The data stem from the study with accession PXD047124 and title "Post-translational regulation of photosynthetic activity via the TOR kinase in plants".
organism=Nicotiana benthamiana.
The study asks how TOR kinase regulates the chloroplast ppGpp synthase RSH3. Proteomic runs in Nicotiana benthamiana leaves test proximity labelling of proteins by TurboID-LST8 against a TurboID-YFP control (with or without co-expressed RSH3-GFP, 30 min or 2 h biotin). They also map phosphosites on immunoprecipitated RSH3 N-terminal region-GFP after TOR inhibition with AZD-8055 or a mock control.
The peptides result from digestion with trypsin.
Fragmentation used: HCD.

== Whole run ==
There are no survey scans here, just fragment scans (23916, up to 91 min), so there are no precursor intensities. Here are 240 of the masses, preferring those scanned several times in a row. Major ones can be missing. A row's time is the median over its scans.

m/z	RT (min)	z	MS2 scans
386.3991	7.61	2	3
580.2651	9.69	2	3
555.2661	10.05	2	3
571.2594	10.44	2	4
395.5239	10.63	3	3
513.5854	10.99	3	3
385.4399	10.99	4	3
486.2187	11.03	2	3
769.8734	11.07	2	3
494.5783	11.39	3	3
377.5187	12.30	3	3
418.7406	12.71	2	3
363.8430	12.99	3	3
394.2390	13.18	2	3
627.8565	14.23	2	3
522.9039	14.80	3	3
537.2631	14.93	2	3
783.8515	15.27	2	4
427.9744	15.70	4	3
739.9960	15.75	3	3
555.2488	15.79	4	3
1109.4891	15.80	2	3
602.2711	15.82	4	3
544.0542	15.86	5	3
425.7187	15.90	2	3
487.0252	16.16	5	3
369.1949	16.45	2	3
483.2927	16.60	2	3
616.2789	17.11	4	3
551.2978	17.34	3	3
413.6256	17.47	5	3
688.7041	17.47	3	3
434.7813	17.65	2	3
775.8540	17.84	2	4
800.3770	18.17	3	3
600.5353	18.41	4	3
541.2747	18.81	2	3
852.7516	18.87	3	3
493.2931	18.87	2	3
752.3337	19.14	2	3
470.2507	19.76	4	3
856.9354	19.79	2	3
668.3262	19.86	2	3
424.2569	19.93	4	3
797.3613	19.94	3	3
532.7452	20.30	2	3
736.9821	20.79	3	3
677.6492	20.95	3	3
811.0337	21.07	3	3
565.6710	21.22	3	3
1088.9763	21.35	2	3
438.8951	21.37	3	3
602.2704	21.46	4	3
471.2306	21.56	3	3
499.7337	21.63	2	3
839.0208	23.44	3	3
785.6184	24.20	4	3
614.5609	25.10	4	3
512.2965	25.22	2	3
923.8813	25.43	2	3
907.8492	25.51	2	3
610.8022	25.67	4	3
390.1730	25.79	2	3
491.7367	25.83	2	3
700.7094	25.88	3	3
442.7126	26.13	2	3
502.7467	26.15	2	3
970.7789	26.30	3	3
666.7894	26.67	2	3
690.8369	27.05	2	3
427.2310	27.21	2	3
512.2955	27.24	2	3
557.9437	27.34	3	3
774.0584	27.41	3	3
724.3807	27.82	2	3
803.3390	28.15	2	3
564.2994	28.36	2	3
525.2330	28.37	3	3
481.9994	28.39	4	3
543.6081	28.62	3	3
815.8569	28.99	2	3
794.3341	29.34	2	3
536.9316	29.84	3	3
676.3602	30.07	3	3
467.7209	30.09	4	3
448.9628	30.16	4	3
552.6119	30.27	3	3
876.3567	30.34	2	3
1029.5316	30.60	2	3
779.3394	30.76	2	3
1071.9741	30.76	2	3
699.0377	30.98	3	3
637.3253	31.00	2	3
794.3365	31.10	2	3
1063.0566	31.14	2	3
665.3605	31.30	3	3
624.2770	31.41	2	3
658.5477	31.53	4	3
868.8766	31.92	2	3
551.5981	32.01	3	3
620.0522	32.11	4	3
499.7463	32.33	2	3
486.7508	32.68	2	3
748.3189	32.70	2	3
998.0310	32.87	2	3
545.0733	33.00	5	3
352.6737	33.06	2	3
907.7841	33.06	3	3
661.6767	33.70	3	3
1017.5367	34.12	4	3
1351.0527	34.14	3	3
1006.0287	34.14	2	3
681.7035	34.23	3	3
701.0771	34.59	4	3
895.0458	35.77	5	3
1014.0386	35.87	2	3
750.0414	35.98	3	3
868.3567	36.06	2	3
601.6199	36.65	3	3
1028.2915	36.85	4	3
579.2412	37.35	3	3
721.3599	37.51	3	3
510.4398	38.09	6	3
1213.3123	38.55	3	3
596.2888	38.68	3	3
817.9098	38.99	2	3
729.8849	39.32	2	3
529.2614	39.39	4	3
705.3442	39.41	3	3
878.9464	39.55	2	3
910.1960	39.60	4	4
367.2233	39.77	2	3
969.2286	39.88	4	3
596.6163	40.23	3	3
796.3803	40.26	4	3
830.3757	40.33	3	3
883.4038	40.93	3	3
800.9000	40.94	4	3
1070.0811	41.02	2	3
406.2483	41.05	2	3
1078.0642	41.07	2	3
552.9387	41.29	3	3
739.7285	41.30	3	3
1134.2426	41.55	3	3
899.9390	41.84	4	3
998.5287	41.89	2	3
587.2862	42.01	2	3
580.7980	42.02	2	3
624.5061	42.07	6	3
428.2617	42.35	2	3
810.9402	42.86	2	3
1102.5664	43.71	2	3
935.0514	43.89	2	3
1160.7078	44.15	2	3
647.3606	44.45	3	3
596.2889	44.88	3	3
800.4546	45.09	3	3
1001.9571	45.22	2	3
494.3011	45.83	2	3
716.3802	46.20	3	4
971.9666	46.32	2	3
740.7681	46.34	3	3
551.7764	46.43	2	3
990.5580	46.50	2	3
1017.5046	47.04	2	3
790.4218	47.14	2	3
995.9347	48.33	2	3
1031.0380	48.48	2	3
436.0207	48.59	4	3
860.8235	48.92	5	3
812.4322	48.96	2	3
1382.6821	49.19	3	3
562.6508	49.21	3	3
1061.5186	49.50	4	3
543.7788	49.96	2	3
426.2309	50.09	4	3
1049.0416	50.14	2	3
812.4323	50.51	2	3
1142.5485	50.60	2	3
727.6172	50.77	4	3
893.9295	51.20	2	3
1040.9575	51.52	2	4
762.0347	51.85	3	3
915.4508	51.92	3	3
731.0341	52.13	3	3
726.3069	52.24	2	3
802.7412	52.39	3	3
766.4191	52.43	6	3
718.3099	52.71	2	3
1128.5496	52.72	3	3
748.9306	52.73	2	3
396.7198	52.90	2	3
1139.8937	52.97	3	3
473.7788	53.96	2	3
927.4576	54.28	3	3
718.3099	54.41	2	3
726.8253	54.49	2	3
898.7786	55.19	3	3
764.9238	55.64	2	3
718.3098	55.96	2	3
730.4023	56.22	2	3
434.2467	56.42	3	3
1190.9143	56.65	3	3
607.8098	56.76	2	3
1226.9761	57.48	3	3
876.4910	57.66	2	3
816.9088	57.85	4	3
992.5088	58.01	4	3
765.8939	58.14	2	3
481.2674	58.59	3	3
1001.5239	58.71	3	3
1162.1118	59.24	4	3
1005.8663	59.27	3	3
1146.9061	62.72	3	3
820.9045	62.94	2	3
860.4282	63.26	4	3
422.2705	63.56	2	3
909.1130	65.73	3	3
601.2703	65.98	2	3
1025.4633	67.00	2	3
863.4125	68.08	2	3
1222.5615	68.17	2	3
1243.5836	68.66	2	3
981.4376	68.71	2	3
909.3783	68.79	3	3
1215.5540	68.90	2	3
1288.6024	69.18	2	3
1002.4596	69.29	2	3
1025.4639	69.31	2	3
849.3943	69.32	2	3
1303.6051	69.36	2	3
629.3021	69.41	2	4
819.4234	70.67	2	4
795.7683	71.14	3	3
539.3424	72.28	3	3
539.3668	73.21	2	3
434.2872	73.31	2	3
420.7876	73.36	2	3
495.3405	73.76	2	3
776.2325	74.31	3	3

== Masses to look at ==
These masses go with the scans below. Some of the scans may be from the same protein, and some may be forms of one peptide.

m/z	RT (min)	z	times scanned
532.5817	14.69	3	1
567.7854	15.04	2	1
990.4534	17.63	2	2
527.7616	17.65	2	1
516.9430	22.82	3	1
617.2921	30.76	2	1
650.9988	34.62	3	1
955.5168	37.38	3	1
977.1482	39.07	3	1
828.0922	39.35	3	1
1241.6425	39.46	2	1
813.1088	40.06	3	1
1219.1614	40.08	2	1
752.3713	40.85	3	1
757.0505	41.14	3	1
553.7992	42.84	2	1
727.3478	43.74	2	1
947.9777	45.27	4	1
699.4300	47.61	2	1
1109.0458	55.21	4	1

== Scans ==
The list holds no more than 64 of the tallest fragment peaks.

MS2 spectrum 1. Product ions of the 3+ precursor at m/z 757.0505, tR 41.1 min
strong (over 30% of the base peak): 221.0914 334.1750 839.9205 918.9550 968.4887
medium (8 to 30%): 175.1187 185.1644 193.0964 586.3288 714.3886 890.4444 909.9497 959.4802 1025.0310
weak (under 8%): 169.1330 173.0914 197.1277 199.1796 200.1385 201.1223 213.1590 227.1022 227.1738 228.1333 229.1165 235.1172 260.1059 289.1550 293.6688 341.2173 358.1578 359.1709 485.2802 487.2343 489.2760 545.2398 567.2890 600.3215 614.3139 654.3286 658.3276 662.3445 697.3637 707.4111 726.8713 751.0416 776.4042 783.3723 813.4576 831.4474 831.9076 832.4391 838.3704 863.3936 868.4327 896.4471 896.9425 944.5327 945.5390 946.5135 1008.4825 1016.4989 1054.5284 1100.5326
Peak identities: nothing assigned
Rank 1: not identified

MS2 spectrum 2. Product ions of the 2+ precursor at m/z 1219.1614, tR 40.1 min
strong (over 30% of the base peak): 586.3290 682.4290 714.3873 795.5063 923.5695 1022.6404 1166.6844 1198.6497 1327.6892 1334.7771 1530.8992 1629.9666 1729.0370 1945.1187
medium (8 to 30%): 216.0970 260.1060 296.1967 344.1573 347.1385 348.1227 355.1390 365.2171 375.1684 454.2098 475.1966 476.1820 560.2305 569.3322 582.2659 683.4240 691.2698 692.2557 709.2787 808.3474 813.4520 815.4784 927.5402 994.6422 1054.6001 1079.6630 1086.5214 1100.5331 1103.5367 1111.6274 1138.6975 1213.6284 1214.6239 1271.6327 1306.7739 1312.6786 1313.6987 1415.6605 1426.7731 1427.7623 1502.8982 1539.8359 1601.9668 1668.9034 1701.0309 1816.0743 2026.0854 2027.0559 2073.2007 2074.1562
Peak identities: 709.28 y7+ | 808.35 y8+ | 1103.54 y11+ | 1271.63 y13+ | 1415.66 y15+ | 569.33 b5+ | 682.43 b6+ | 795.51 b7+ | 923.57 b8+ | 1022.64 b9+ | 1079.66 b10+ | 1166.68 b11+ | 1334.78 b13+ | 1530.90 b15+ | 1629.97 b16+ | 815.48 b16++ | 1729.04 b17+ | 1816.07 b18+ | 1945.12 b19+ | 2073.20 b21+ | 347.14 y3-H2O+ | 348.12 y3-NH3+ | 475.20 y5-H2O+ | 476.18 y5-NH3+ | 691.27 y7-H2O+ | 692.26 y7-NH3+ | 1086.52 y11-NH3+ | 994.64 a9+ | 1138.70 a11+ | 1502.90 a15+ | 1601.97 a16+ | 1701.03 a17+ | 216.10 int(NT) | 296.20 int(PVV) | 344.16 int(GANT) | 365.22 int(PAPV)
Rank 1: IIRDAILQVGSPAPVVVSEGANTM
ID confidence: 0.99

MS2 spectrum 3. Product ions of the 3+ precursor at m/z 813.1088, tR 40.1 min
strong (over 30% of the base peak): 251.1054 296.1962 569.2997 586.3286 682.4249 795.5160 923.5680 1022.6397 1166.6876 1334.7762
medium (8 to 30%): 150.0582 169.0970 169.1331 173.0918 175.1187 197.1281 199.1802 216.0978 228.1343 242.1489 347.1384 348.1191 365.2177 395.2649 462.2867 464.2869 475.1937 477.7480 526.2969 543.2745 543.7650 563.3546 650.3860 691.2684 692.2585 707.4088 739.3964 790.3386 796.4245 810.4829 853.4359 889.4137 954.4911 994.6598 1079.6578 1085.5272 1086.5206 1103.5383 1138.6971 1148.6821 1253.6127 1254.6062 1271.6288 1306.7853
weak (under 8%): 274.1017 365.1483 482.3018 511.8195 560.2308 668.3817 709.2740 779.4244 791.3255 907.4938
Same neutral mass as scan 2, at another charge and at about the same time. Recurring here: scan 2's b6+, b8+, b9+, b10+, b11+, b13+, y11+ and y13+.
Peak identities: 150.06 y1+ | 251.11 y2+ | 365.15 y3+ | 1103.54 y11+ | 1271.63 y13+ | 682.42 b6+ | 923.57 b8+ | 462.29 b8++ | 1022.64 b9+ | 511.82 b9++ | 1079.66 b10+ | 1166.69 b11+ | 1334.78 b13+ | 347.14 y3-H2O+ | 348.12 y3-NH3+ | 475.19 y5-H2O+ | 691.27 y7-H2O+ | 692.26 y7-NH3+ | 790.34 y8-H2O+ | 791.33 y8-NH3+ | 889.41 y9-H2O+ | 1085.53 y11-H2O+ | 1086.52 y11-NH3+ | 1253.61 y13-H2O+ | 1254.61 y13-NH3+ | 1148.68 b11-H2O+ | 707.41 b14-H2O++ | 199.18 a2+ | 1138.70 a11+ | 1306.79 a13+ | 169.10 int(PA) | 169.13 int(PV-CO) | 197.13 int(PV) | 216.10 int(NT) | 228.13 int(QV) | 242.15 int(LQ) | 274.10 int(SEG) | 296.20 int(PVV) | 365.22 int(PAPV) | 395.26 int(PVVV) | 464.29 int(PAPVV) | 563.35 int(PAPVVV)
Rank 1: IIRDAILQVGSPAPVVVSEGANTM
ID confidence: 0.90

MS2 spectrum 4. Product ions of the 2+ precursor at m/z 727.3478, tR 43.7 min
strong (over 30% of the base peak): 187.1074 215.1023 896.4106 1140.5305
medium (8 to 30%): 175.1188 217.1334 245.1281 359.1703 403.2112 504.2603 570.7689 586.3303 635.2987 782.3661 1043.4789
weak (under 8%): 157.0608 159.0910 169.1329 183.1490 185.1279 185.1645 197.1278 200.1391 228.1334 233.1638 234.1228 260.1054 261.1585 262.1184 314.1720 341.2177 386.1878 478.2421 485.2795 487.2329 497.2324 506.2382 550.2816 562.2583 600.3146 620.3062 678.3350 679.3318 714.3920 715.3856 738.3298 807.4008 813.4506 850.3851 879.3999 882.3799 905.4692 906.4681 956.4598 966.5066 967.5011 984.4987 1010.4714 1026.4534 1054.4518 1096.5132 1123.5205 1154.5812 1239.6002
Peak identities: 175.12 y1+ | 403.21 y3+ | 504.26 y4+ | 635.30 y5+ | 782.37 y6+ | 896.41 y7+ | 1043.48 y8+ | 1140.53 y9+ | 570.77 y9++ | 1239.60 y10+ | 620.31 y10++ | 215.10 b2+ | 314.17 b3+ | 386.19 y3-NH3+ | 487.23 y4-NH3+ | 1026.45 y8-NH3+ | 562.26 y9-NH3++ | 187.11 a2+ | 169.13 int(VP-CO) | 197.13 int(VP) | 217.13 int(PF-CO) | 234.12 int(FN-CO) | 245.13 int(PF) | 262.12 int(FN) | 359.17 int(PFN) | 506.24 int(PFNF) | 738.33 int(PFNFMT)
Rank 1: DVVPFNFMTPMR
ID confidence: 0.90

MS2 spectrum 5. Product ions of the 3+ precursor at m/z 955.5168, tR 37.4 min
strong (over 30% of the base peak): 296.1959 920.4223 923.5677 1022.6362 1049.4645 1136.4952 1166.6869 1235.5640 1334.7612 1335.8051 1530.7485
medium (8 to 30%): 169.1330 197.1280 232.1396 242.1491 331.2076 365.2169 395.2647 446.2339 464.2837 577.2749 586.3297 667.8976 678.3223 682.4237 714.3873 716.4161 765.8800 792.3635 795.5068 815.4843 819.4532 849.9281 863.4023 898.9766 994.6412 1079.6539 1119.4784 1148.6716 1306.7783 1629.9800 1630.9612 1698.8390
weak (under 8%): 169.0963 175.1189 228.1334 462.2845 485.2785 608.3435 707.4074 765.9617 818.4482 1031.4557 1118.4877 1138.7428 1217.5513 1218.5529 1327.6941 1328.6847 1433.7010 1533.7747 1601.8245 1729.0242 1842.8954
Relative to scan 2, the neutral mass is about 427.22 Da heavier. Recurring here: scan 2's b6+, b7+, b8+, b9+, b10+, b11+, b16++ and b17+. Moved by the same mass: that scan's y7+ to 1136.50 (y11+ here), y8+ to 1235.56 (y12+ here), y11+ to 1530.75 (y15+ here), y13+ to 1698.84 (y17+ here), y15+ to 1842.90 (y19+ here).
Peak identities: 175.12 y1+ | 232.14 y2+ | 331.21 y3+ | 446.23 y4+ | 577.27 y5+ | 678.32 y6+ | 792.36 y7+ | 863.40 y8+ | 920.42 y9+ | 1049.46 y10+ | 1136.50 y11+ | 1235.56 y12+ | 1433.70 y14+ | 1530.75 y15+ | 765.88 y15++ | 1698.84 y17+ | 849.93 y17++ | 1842.90 y19+ | 682.42 b6+ | 795.51 b7+ | 923.57 b8+ | 462.28 b8++ | 1022.64 b9+ | 1079.65 b10+ | 1166.69 b11+ | 667.90 b13++ | 716.42 b14++ | 815.48 b16++ | 1729.02 b17+ | 1031.46 y10-H2O+ | 1118.49 y11-H2O+ | 1119.48 y11-NH3+ | 1217.55 y12-H2O+ | 1148.67 b11-H2O+ | 707.41 b14-H2O++ | 994.64 a9+ | 169.10 int(PA) | 169.13 int(PV-CO) | 197.13 int(PV) | 228.13 int(QV) | 242.15 int(LQ) | 296.20 int(PVV) | 365.22 int(PAPV) | 395.26 int(PVVV) | 464.28 int(PAPVV) | 1218.55 y12-H2O+ isotope
Rank 1: IIRDAILQVGSPAPVVVSEGANTMDVGR
ID confidence: 0.99

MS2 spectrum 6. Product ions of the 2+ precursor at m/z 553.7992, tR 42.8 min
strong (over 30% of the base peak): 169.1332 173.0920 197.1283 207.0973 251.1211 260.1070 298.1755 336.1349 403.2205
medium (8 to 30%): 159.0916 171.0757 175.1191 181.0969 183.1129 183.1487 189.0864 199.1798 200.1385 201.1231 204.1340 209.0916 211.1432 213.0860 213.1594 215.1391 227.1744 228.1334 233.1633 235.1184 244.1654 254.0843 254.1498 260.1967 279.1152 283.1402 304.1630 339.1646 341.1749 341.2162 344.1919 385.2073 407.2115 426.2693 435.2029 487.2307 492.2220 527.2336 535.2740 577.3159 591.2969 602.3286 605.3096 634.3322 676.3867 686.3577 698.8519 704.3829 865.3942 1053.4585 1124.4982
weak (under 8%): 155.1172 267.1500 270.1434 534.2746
Peak identities: 207.10 y2+ | 403.22 y4+ | 279.12 b2+ | 336.13 b3+ | 435.20 b4+ | 534.27 b5+ | 591.30 b6+ | 704.38 b7+ | 189.09 y2-H2O+ | 385.21 y4-H2O+ | 686.36 b7-H2O+ | 251.12 a2+ | 407.21 a4+ | 676.39 a7+ | 298.18 int(PVT) | 304.16 int(FGV)
Rank 1: MFGVVGIPVTS
ID confidence: 0.99

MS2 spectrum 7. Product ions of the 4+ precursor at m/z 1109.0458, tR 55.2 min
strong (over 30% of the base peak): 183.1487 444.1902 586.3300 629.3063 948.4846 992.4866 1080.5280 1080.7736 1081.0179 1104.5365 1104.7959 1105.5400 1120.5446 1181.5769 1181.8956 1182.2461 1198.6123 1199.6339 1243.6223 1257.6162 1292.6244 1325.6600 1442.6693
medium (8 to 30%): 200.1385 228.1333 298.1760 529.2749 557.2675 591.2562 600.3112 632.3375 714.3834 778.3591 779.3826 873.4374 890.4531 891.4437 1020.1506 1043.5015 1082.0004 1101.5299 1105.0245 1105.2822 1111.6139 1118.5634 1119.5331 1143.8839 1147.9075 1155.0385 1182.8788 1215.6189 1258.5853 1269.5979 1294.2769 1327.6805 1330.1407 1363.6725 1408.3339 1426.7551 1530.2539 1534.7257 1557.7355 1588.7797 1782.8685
Peak identities: 778.36 y7+ | 891.44 y8+ | 992.49 y9+ | 1120.54 y10+ | 1257.62 y11+ | 629.31 y11++ | 1782.87 y16+ | 948.48 y17++ | 1043.50 y29+++ | 1105.54 y30+++ | 1143.88 y31+++ | 1181.58 y32+++ | 1243.62 y34+++ | 1292.62 y35+++ | 1080.53 y39++++ | 298.18 b3+ | 557.27 b5+ | 890.45 b8+ | 1118.56 b10+ | 1155.04 b21++ | 1325.66 b24++ | 873.44 y8-H2O+ | 183.15 a2+ | 1104.54 precursor-NH3++++ | 444.19 int(PSC(+57.02)V) | 591.26 int(PSC(+57.02)VF) | 1080.77 y39++++ isotope | 1081.02 y39++++ 2nd isotope | 1104.80 precursor-NH3++++ isotope
Rank 1: IPSC(+57.02)VFSVLDWAVSGRPGGC(+57.02)YLDLPTDVLHQTISESEAQK isolated at M+1
ID confidence: 0.90

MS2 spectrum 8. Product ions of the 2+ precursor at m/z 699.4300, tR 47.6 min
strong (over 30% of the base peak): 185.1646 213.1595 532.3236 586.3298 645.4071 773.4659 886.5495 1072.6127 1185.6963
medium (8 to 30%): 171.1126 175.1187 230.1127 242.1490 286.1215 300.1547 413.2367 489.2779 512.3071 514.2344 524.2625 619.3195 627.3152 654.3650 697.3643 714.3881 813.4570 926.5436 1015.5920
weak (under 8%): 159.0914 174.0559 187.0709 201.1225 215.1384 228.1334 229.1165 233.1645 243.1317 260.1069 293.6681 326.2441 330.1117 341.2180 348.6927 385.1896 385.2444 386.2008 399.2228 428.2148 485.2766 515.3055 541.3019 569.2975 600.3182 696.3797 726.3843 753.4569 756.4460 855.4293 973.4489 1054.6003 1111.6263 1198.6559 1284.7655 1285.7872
Peak identities: 175.12 y1+ | 532.32 y4+ | 645.41 y5+ | 773.47 y6+ | 886.55 y7+ | 1015.59 y8+ | 1072.61 y9+ | 1185.70 y10+ | 1284.77 y11+ | 213.16 b2+ | 326.24 b3+ | 512.31 b5+ | 753.46 b7+ | 756.45 y6-NH3+ | 1054.60 y9-H2O+ | 185.16 a2+ | 171.11 int(LG) | 187.07 int(GE) | 215.14 int(EL-CO) | 242.15 int(LQ) | 243.13 int(EL) | 300.15 int(LGE) | 399.22 int(VLGE) | 413.24 int(LGEL) | 428.21 int(GELQ)
Rank 1: IVLGELQLPFIR
ID confidence: 0.75
Alternative assignments: anything else, 0.25

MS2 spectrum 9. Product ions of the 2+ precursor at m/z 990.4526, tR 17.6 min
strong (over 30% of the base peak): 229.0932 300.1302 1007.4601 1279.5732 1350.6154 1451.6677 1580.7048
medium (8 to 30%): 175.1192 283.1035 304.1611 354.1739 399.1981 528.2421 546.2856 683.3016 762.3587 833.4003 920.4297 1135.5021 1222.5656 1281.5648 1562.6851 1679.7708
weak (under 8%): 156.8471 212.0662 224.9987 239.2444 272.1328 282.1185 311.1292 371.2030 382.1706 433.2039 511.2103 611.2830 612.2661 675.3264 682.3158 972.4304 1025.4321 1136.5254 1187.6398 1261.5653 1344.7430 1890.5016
Peak identities: 175.12 y1+ | 304.16 y2+ | 433.20 y3+ | 546.29 y4+ | 675.33 y5+ | 762.36 y6+ | 833.40 y7+ | 920.43 y8+ | 1007.46 y9+ | 1222.57 y11+ | 1279.57 y12+ | 1350.62 y13+ | 1451.67 y14+ | 1580.70 y15+ | 1679.77 y16+ | 229.09 b2+ | 300.13 b3+ | 399.20 b4+ | 528.24 b5+ | 972.43 b10+ | 1261.57 y12-H2O+ | 1562.69 y15-H2O+ | 212.07 b2-NH3+ | 282.12 b3-H2O+ | 283.10 b3-NH3+ | 382.17 b4-NH3+ | 511.21 b5-NH3+ | 611.28 b6-H2O+ | 612.27 b6-NH3+ | 682.32 b7-H2O+ | 683.30 b7-NH3+ | 272.13 a3+ | 371.20 a4+
Rank 1: NNAVETAGSQSSASELEER isolated at M+1
ID confidence: 0.99

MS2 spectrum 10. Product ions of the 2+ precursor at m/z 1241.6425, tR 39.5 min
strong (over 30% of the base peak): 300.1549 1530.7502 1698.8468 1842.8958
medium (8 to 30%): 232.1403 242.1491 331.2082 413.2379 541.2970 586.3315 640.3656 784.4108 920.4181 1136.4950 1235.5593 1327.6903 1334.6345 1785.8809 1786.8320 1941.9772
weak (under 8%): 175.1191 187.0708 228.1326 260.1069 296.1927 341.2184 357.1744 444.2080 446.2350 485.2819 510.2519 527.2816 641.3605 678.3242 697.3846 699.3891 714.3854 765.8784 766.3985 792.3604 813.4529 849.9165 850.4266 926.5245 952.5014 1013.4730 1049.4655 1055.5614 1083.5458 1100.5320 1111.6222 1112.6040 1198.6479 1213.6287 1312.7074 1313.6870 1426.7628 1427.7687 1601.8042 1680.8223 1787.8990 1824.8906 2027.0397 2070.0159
Compared with scan 5, this peptide measures about 382.26 Da lighter. Recurring here: scan 5's y10+, y11+, y12+, y15+, y15++, y17+, y17++ and y19+. Moved by the same mass: that scan's b7+ to 413.24 (b4+ here), b8+ to 541.30 (b5+ here), b9+ to 640.37 (b6+ here), b10+ to 697.38 (b7+ here), b11+ to 784.41 (b8+ here).
Peak identities: 175.12 y1+ | 232.14 y2+ | 331.21 y3+ | 446.24 y4+ | 678.32 y6+ | 792.36 y7+ | 920.42 y9+ | 1049.47 y10+ | 1136.50 y11+ | 1235.56 y12+ | 1334.63 y13+ | 1530.75 y15+ | 765.88 y15++ | 1601.80 y16+ | 1698.85 y17+ | 849.92 y17++ | 1785.88 y18+ | 1842.90 y19+ | 1941.98 y20+ | 2070.02 y21+ | 187.07 b2+ | 300.15 b3+ | 413.24 b4+ | 541.30 b5+ | 640.37 b6+ | 697.38 b7+ | 784.41 b8+ | 952.50 b10+ | 1680.82 y17-H2O+ | 1824.89 y19-H2O+ | 1083.55 y22-NH3++ | 766.40 b8-H2O+ | 1787.90 b19-NH3+ | 228.13 int(QV) | 242.15 int(LQ) | 341.22 int(LQV)
Rank 1: DAILQVGSPAPVVVSEGANTMDVGR
ID confidence: 0.90

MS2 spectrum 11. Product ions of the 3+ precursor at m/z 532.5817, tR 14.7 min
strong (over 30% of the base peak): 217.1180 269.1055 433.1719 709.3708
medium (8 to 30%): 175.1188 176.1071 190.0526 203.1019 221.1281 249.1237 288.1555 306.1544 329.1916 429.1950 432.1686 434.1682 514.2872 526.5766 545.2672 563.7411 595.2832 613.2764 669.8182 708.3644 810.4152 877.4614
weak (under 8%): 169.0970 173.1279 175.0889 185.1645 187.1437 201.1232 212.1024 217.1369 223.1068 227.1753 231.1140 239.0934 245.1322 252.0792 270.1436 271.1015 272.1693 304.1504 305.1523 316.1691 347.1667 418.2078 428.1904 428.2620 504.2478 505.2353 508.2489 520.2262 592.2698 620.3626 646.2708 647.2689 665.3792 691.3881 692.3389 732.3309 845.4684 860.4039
Peak identities: 175.12 y1+ | 520.23 y8++ | 563.74 y9++ | 613.28 y10++ | 669.82 y11++ | 526.58 precursor-H2O+++
Rank 1: QEIVSYEDDDRAR
ID confidence: 0.90

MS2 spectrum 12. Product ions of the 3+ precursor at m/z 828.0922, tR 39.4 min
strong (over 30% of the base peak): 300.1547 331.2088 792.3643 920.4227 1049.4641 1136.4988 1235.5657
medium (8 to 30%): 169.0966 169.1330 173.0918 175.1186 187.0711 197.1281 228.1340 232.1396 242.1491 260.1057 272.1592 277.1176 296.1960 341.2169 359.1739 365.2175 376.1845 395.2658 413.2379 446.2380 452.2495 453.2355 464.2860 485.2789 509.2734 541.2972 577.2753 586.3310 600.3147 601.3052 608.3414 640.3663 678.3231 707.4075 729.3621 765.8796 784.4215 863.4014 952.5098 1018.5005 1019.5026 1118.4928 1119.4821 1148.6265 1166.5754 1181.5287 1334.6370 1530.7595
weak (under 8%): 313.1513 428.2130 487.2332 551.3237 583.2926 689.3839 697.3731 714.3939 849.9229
Same neutral mass as scan 10, at another charge and at about the same time. The peaks in common include that scan's y9+, y10+, y11+, y12+, y13+, y15+, y15++ and y17++.
Peak identities: 175.12 y1+ | 232.14 y2+ | 331.21 y3+ | 446.24 y4+ | 577.28 y5+ | 678.32 y6+ | 792.36 y7+ | 863.40 y8+ | 920.42 y9+ | 1049.46 y10+ | 1136.50 y11+ | 1235.57 y12+ | 1334.64 y13+ | 1530.76 y15+ | 765.88 y15++ | 849.92 y17++ | 187.07 b2+ | 300.15 b3+ | 413.24 b4+ | 541.30 b5+ | 640.37 b6+ | 784.42 b8+ | 952.51 b10+ | 1148.63 b12+ | 1118.49 y11-H2O+ | 1119.48 y11-NH3+ | 272.16 a3+ | 169.10 int(PA) | 169.13 int(PV-CO) | 197.13 int(PV) | 228.13 int(QV) | 242.15 int(LQ) | 296.20 int(PVV) | 313.15 int(GSPA) | 341.22 int(LQV) | 365.22 int(PAPV) | 395.27 int(PVVV) | 464.29 int(PAPVV)
Rank 1: DAILQVGSPAPVVVSEGANTMDVGR
ID confidence: 0.99

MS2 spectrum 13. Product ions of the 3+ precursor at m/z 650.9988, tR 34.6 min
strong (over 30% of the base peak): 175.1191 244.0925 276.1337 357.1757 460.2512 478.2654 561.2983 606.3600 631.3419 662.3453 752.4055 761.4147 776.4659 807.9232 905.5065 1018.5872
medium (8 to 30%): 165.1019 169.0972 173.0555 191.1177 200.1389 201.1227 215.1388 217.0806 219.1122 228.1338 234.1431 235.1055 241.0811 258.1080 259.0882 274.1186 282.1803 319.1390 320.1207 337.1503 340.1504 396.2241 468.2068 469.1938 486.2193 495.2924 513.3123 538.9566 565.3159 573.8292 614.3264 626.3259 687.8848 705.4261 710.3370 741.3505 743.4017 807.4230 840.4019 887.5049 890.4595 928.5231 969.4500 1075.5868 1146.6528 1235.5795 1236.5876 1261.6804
Peak identities: 234.14 y2+ | 478.27 y4+ | 606.36 y5+ | 705.43 y6+ | 776.47 y7+ | 905.51 y8+ | 1018.59 y9+ | 1146.65 y10+ | 573.83 y10++ | 1261.68 y11+ | 631.34 y11++ | 687.88 y12++ | 752.41 y13++ | 173.06 b2+ | 320.12 b3+ | 460.25 y4-H2O+ | 887.50 y8-H2O+ | 565.32 y10-NH3++ | 743.40 y13-H2O++ | 807.42 y14-H2O++ | 807.92 y14-NH3++ | 235.11 int(FS) | 244.09 int(DQ) | 258.11 int(QE) | 276.13 int(FQ) | 357.18 int(LDQ) | 486.22 int(QELD)
Rank 1: GDFQELDQIEAVKPFSK
ID confidence: 0.99

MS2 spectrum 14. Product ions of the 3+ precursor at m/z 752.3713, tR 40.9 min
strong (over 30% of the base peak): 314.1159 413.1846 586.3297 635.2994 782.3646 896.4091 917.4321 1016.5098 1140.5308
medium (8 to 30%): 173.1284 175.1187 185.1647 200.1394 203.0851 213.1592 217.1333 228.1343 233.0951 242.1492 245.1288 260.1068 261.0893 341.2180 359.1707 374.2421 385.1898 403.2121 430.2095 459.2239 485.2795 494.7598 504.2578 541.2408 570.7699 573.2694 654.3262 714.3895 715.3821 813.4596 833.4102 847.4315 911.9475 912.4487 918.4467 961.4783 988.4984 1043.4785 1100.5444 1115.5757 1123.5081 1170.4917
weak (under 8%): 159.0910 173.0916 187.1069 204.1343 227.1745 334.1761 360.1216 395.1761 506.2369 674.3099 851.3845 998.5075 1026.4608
Peak identities: 175.12 y1+ | 403.21 y3+ | 504.26 y4+ | 635.30 y5+ | 782.36 y6+ | 896.41 y7+ | 1043.48 y8+ | 1140.53 y9+ | 570.77 y9++ | 674.31 b6+ | 917.43 b8+ | 459.22 b8++ | 1016.51 b9+ | 1115.58 b10+ | 1026.46 y8-NH3+ | 1123.51 y9-NH3+ | 200.14 int(AK) | 217.13 int(PF-CO) | 233.10 int(MT) | 242.15 int(QL) | 245.13 int(PF) | 359.17 int(PFN) | 506.24 int(PFNF)
Rank 1: M(+15.99)E(+14.02)AQLAKDVVPFNFMTPMR
ID confidence: 0.45
Alternative assignments: M(+15.99)EAQLAKD(+14.02)VVPFNFMTPMR, 0.25; M(+15.99)EAQLAK(+14.02)DVVPFNFMTPMR, 0.10; anything else, 0.20

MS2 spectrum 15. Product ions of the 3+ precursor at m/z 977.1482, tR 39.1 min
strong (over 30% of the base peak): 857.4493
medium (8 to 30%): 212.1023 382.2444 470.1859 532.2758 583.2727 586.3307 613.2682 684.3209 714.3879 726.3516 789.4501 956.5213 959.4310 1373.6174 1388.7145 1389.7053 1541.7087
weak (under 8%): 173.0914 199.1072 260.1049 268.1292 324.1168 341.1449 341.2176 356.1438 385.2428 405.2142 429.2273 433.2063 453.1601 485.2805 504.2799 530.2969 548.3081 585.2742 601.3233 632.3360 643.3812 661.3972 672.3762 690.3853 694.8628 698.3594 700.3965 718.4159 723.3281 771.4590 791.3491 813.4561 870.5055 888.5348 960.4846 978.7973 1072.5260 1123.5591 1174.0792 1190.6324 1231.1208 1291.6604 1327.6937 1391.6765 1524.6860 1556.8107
Peak identities: 382.24 y3+ | 632.34 y5+ | 857.45 y8+ | 429.23 y8++ | 956.52 y9+ | 1190.63 y11+ | 1291.66 y12+ | 1388.71 y13+ | 694.86 y13++ | 1556.81 y15+ | 1123.56 y21++ | 1174.08 y22++ | 212.10 b2+ | 341.14 b3+ | 470.19 b4+ | 583.27 b5+ | 684.32 b6+ | 1373.62 b12+ | 1541.71 b14+ | 324.12 b3-NH3+ | 453.16 b4-NH3+ | 723.33 b7-H2O+ | 1524.69 b14-NH3+ | 199.11 int(PT) | 356.14 int(PEE) | 433.21 int(PTSF) | 532.28 int(PTSFV) | 613.27 int(PGASYH)
Rank 1: NPEEITGPYKEDPAPTSFVPGASYHLL
ID confidence: 0.99

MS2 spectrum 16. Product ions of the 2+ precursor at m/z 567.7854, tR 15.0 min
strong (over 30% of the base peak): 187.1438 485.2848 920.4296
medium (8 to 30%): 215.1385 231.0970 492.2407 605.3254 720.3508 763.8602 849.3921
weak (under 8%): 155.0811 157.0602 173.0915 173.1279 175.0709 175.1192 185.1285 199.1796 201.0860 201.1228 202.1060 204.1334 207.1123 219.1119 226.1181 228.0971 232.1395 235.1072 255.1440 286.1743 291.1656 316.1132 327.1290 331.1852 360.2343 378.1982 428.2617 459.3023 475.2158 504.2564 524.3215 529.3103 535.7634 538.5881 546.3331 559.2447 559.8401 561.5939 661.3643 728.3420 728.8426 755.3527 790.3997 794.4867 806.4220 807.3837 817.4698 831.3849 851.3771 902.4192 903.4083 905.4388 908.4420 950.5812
Peak identities: 204.13 y2+ | 291.17 y3+ | 378.20 y4+ | 492.24 y5+ | 605.33 y6+ | 720.35 y7+ | 849.39 y8+ | 920.43 y9+ | 215.14 b2+ | 286.17 b3+ | 475.22 y5-NH3+ | 831.38 y8-H2O+ | 902.42 y9-H2O+ | 903.41 y9-NH3+ | 187.14 a2+ | 157.06 int(SS-H2O) | 173.09 int(AE-CO) | 175.07 int(SS) | 185.13 int(LA) | 201.09 int(AE) | 316.11 int(AED)
Rank 1: TLAEDLNSSGK
ID confidence: 0.99

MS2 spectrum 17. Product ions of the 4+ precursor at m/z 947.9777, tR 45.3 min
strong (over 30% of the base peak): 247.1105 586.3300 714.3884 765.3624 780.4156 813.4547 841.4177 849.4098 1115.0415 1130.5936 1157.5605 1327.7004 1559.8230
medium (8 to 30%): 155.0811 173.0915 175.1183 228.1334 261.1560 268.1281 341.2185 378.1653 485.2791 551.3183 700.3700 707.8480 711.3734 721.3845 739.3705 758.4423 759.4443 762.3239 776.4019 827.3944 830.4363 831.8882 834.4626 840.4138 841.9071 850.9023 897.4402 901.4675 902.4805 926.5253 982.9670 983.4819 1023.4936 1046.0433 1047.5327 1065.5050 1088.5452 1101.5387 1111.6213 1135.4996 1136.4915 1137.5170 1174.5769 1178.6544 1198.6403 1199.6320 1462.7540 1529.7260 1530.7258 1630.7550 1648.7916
Peak identities: 261.16 y3+ | 721.38 y7+ | 834.46 y8+ | 1462.75 y14+ | 1559.82 y15+ | 780.42 y15++ | 1046.04 y20++ | 983.48 y28+++ | 739.37 b6+ | 840.41 b7+ | 897.44 b8+ | 1157.56 b10+ | 707.85 b12++ | 1529.73 b13+ | 765.36 b13++ | 849.41 b15++ | 1065.51 b19++ | 1115.04 b20++ | 982.97 b18-H2O++ | 711.37 a6+ | 841.42 b7+ isotope | 1530.73 b13+ isotope
Rank 1: RNPEEITGPYKEDPAPTSFVPGASYHLLIEAFGGK isolated at M+1
ID confidence: 0.90

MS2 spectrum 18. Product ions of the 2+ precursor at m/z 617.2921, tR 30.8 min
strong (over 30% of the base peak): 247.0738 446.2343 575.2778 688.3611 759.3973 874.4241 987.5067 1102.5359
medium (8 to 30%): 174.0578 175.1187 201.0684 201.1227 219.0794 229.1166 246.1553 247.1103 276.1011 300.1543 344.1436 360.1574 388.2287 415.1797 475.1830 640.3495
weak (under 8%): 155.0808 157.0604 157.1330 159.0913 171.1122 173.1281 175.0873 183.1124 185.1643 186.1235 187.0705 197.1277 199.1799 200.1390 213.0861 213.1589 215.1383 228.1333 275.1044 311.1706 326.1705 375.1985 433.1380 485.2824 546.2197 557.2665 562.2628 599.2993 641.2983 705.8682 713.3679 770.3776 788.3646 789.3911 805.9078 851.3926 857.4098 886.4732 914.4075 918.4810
Peak identities: 175.12 y1+ | 246.16 y2+ | 375.20 y3+ | 446.23 y4+ | 575.28 y5+ | 688.36 y6+ | 759.40 y7+ | 874.42 y8+ | 987.51 y9+ | 1102.54 y10+ | 247.07 b2+ | 360.16 b3+ | 475.18 b4+ | 546.22 b5+ | 557.27 y5-H2O+ | 641.30 b6-H2O+ | 219.08 a2+ | 187.07 int(DA) | 201.12 int(DL-CO) | 229.12 int(DL) | 300.15 int(LDA) | 344.14 int(DLD) | 415.18 int(DLDA)
Rank 1: MDLDALEAEAR
ID confidence: 0.99

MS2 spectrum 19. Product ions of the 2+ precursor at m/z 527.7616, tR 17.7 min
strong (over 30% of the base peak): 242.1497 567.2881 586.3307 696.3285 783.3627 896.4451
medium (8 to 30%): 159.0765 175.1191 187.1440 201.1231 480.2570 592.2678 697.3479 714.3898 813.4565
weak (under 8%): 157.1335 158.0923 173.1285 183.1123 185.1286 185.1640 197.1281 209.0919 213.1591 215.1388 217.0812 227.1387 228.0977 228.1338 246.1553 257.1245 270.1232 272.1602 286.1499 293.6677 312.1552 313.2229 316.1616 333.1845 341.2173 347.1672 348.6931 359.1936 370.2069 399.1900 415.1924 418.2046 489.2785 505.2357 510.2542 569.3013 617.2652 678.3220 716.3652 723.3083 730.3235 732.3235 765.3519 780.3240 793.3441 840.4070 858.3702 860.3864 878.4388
Peak identities: 175.12 y1+ | 246.16 y2+ | 333.18 y3+ | 480.26 y4+ | 567.29 y5+ | 696.33 y6+ | 783.36 y7+ | 896.45 y8+ | 159.08 b2+ | 272.16 b3+ | 359.19 b4+ | 158.09 y1-NH3+ | 316.16 y3-NH3+ | 678.32 y6-H2O+ | 765.35 y7-H2O+ | 878.44 y8-H2O+ | 157.13 int(AL-CO) | 173.13 int(LS-CO) | 183.11 int(LS-H2O) | 185.13 int(AL) | 201.12 int(LS) | 217.08 int(SE)
Rank 1: SALSESFSAR
ID confidence: 0.99

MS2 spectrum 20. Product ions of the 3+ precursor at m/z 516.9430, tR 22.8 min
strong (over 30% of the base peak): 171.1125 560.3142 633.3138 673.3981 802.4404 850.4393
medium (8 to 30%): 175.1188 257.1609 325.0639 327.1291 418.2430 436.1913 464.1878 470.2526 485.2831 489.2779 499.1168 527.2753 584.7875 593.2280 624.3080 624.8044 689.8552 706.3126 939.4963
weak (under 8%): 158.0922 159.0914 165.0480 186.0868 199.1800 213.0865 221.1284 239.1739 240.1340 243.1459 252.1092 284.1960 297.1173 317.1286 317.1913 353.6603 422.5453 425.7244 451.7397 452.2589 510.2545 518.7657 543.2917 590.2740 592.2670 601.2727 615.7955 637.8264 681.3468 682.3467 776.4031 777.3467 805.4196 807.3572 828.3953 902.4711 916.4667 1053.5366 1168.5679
Peak identities: 175.12 y1+ | 317.19 y3+ | 418.24 y4+ | 489.28 y5+ | 560.31 y6+ | 673.40 y7+ | 802.44 y8+ | 939.50 y9+ | 470.25 y9++ | 1053.54 y10+ | 527.28 y10++ | 1168.57 y11+ | 584.79 y11++ | 633.31 y12++ | 422.55 y12+++ | 689.86 y13++ | 171.11 b2+ | 284.20 b3+ | 158.09 y1-NH3+ | 543.29 y6-NH3+ | 518.77 y10-NH3++ | 624.31 y12-H2O++ | 624.80 y12-NH3++ | 681.35 y13-NH3++ | 213.09 int(PD) | 252.11 int(NH) | 327.13 int(PDN) | 464.19 int(PDNH) | 593.23 int(PDNHE) | 706.31 int(PDNHEL)
Rank 1: GLLPDNHELAATAAR
ID confidence: 0.99

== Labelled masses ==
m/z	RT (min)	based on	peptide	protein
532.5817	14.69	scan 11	QEIVSYEDDDRAR	U4/U6.U5 tri-snRNP-associated protein 1 (A0A1U7X933)
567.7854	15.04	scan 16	TLAEDLNSSGK	U4/U6.U5 tri-snRNP-associated protein 1 (A0A1U7X933)
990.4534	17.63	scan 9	NNAVETAGSQSSASELEER isolated at M+1	U4/U6.U5 tri-snRNP-associated protein 1 (A0A1U7X933)
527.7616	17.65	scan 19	SALSESFSAR	2-hydroxyacyl-CoA lyase (A0A1U7V9V6)
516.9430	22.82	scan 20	GLLPDNHELAATAAR	2-hydroxyacyl-CoA lyase (A0A1U7V9V6)
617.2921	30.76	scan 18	MDLDALEAEAR	U4/U6.U5 tri-snRNP-associated protein 1 (A0A1U7X933)
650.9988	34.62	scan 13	GDFQELDQIEAVKPFSK	2-hydroxyacyl-CoA lyase (A0A1U7V9V6)
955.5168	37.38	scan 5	IIRDAILQVGSPAPVVVSEGANTMDVGR	2-hydroxyacyl-CoA lyase (A0A1U7V9V6)
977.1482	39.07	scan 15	NPEEITGPYKEDPAPTSFVPGASYHLL	2-hydroxyacyl-CoA lyase (A0A1U7V9V6)
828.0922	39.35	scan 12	DAILQVGSPAPVVVSEGANTMDVGR	2-hydroxyacyl-CoA lyase (A0A1U7V9V6)
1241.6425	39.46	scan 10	DAILQVGSPAPVVVSEGANTMDVGR	2-hydroxyacyl-CoA lyase (A0A1U7V9V6)
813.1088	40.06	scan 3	IIRDAILQVGSPAPVVVSEGANTM	2-hydroxyacyl-CoA lyase (A0A1U7V9V6)
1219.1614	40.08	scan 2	IIRDAILQVGSPAPVVVSEGANTM	2-hydroxyacyl-CoA lyase (A0A1U7V9V6)
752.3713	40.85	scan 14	M(+15.99)E(+14.02)AQLAKDVVPFNFMTPMR (site uncertain)	2-hydroxyacyl-CoA lyase (A0A1U7V9V6)
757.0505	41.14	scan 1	no label	-
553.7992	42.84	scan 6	MFGVVGIPVTS	2-hydroxyacyl-CoA lyase (A0A1U7V9V6)
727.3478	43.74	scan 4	DVVPFNFMTPMR	2-hydroxyacyl-CoA lyase (A0A1U7V9V6)
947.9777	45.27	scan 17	RNPEEITGPYKEDPAPTSFVPGASYHLLIEAFGGK isolated at M+1	2-hydroxyacyl-CoA lyase (A0A1U7V9V6)
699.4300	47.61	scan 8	IVLGELQLPFIR (uncertain)	-
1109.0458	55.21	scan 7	IPSC(+57.02)VFSVLDWAVSGRPGGC(+57.02)YLDLPTDVLHQTISESEAQK isolated at M+1	2-hydroxyacyl-CoA lyase (A0A1U7V9V6)

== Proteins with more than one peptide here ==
- Scans 2, 3, 4, 5, 6, 7, 10, 12, 13, 14, 15, 17, 19 and 20: 12 peptides of 2-hydroxyacyl-CoA lyase (LOC104211662, A0A1U7V9V6, Nicotiana sylvestris). These scans cover residues 11-21, 99-115, 126-165, 238-252, 349-395, 476-510 and 522-531 of its 555 residues.
- Scans 9, 11, 16 and 18: 4 peptides of U4/U6.U5 tri-snRNP-associated protein 1 (LOC104231627, A0A1U7X933, Nicotiana sylvestris). These scans cover residues 256-287, 480-490 and 519-529 of its 873 residues.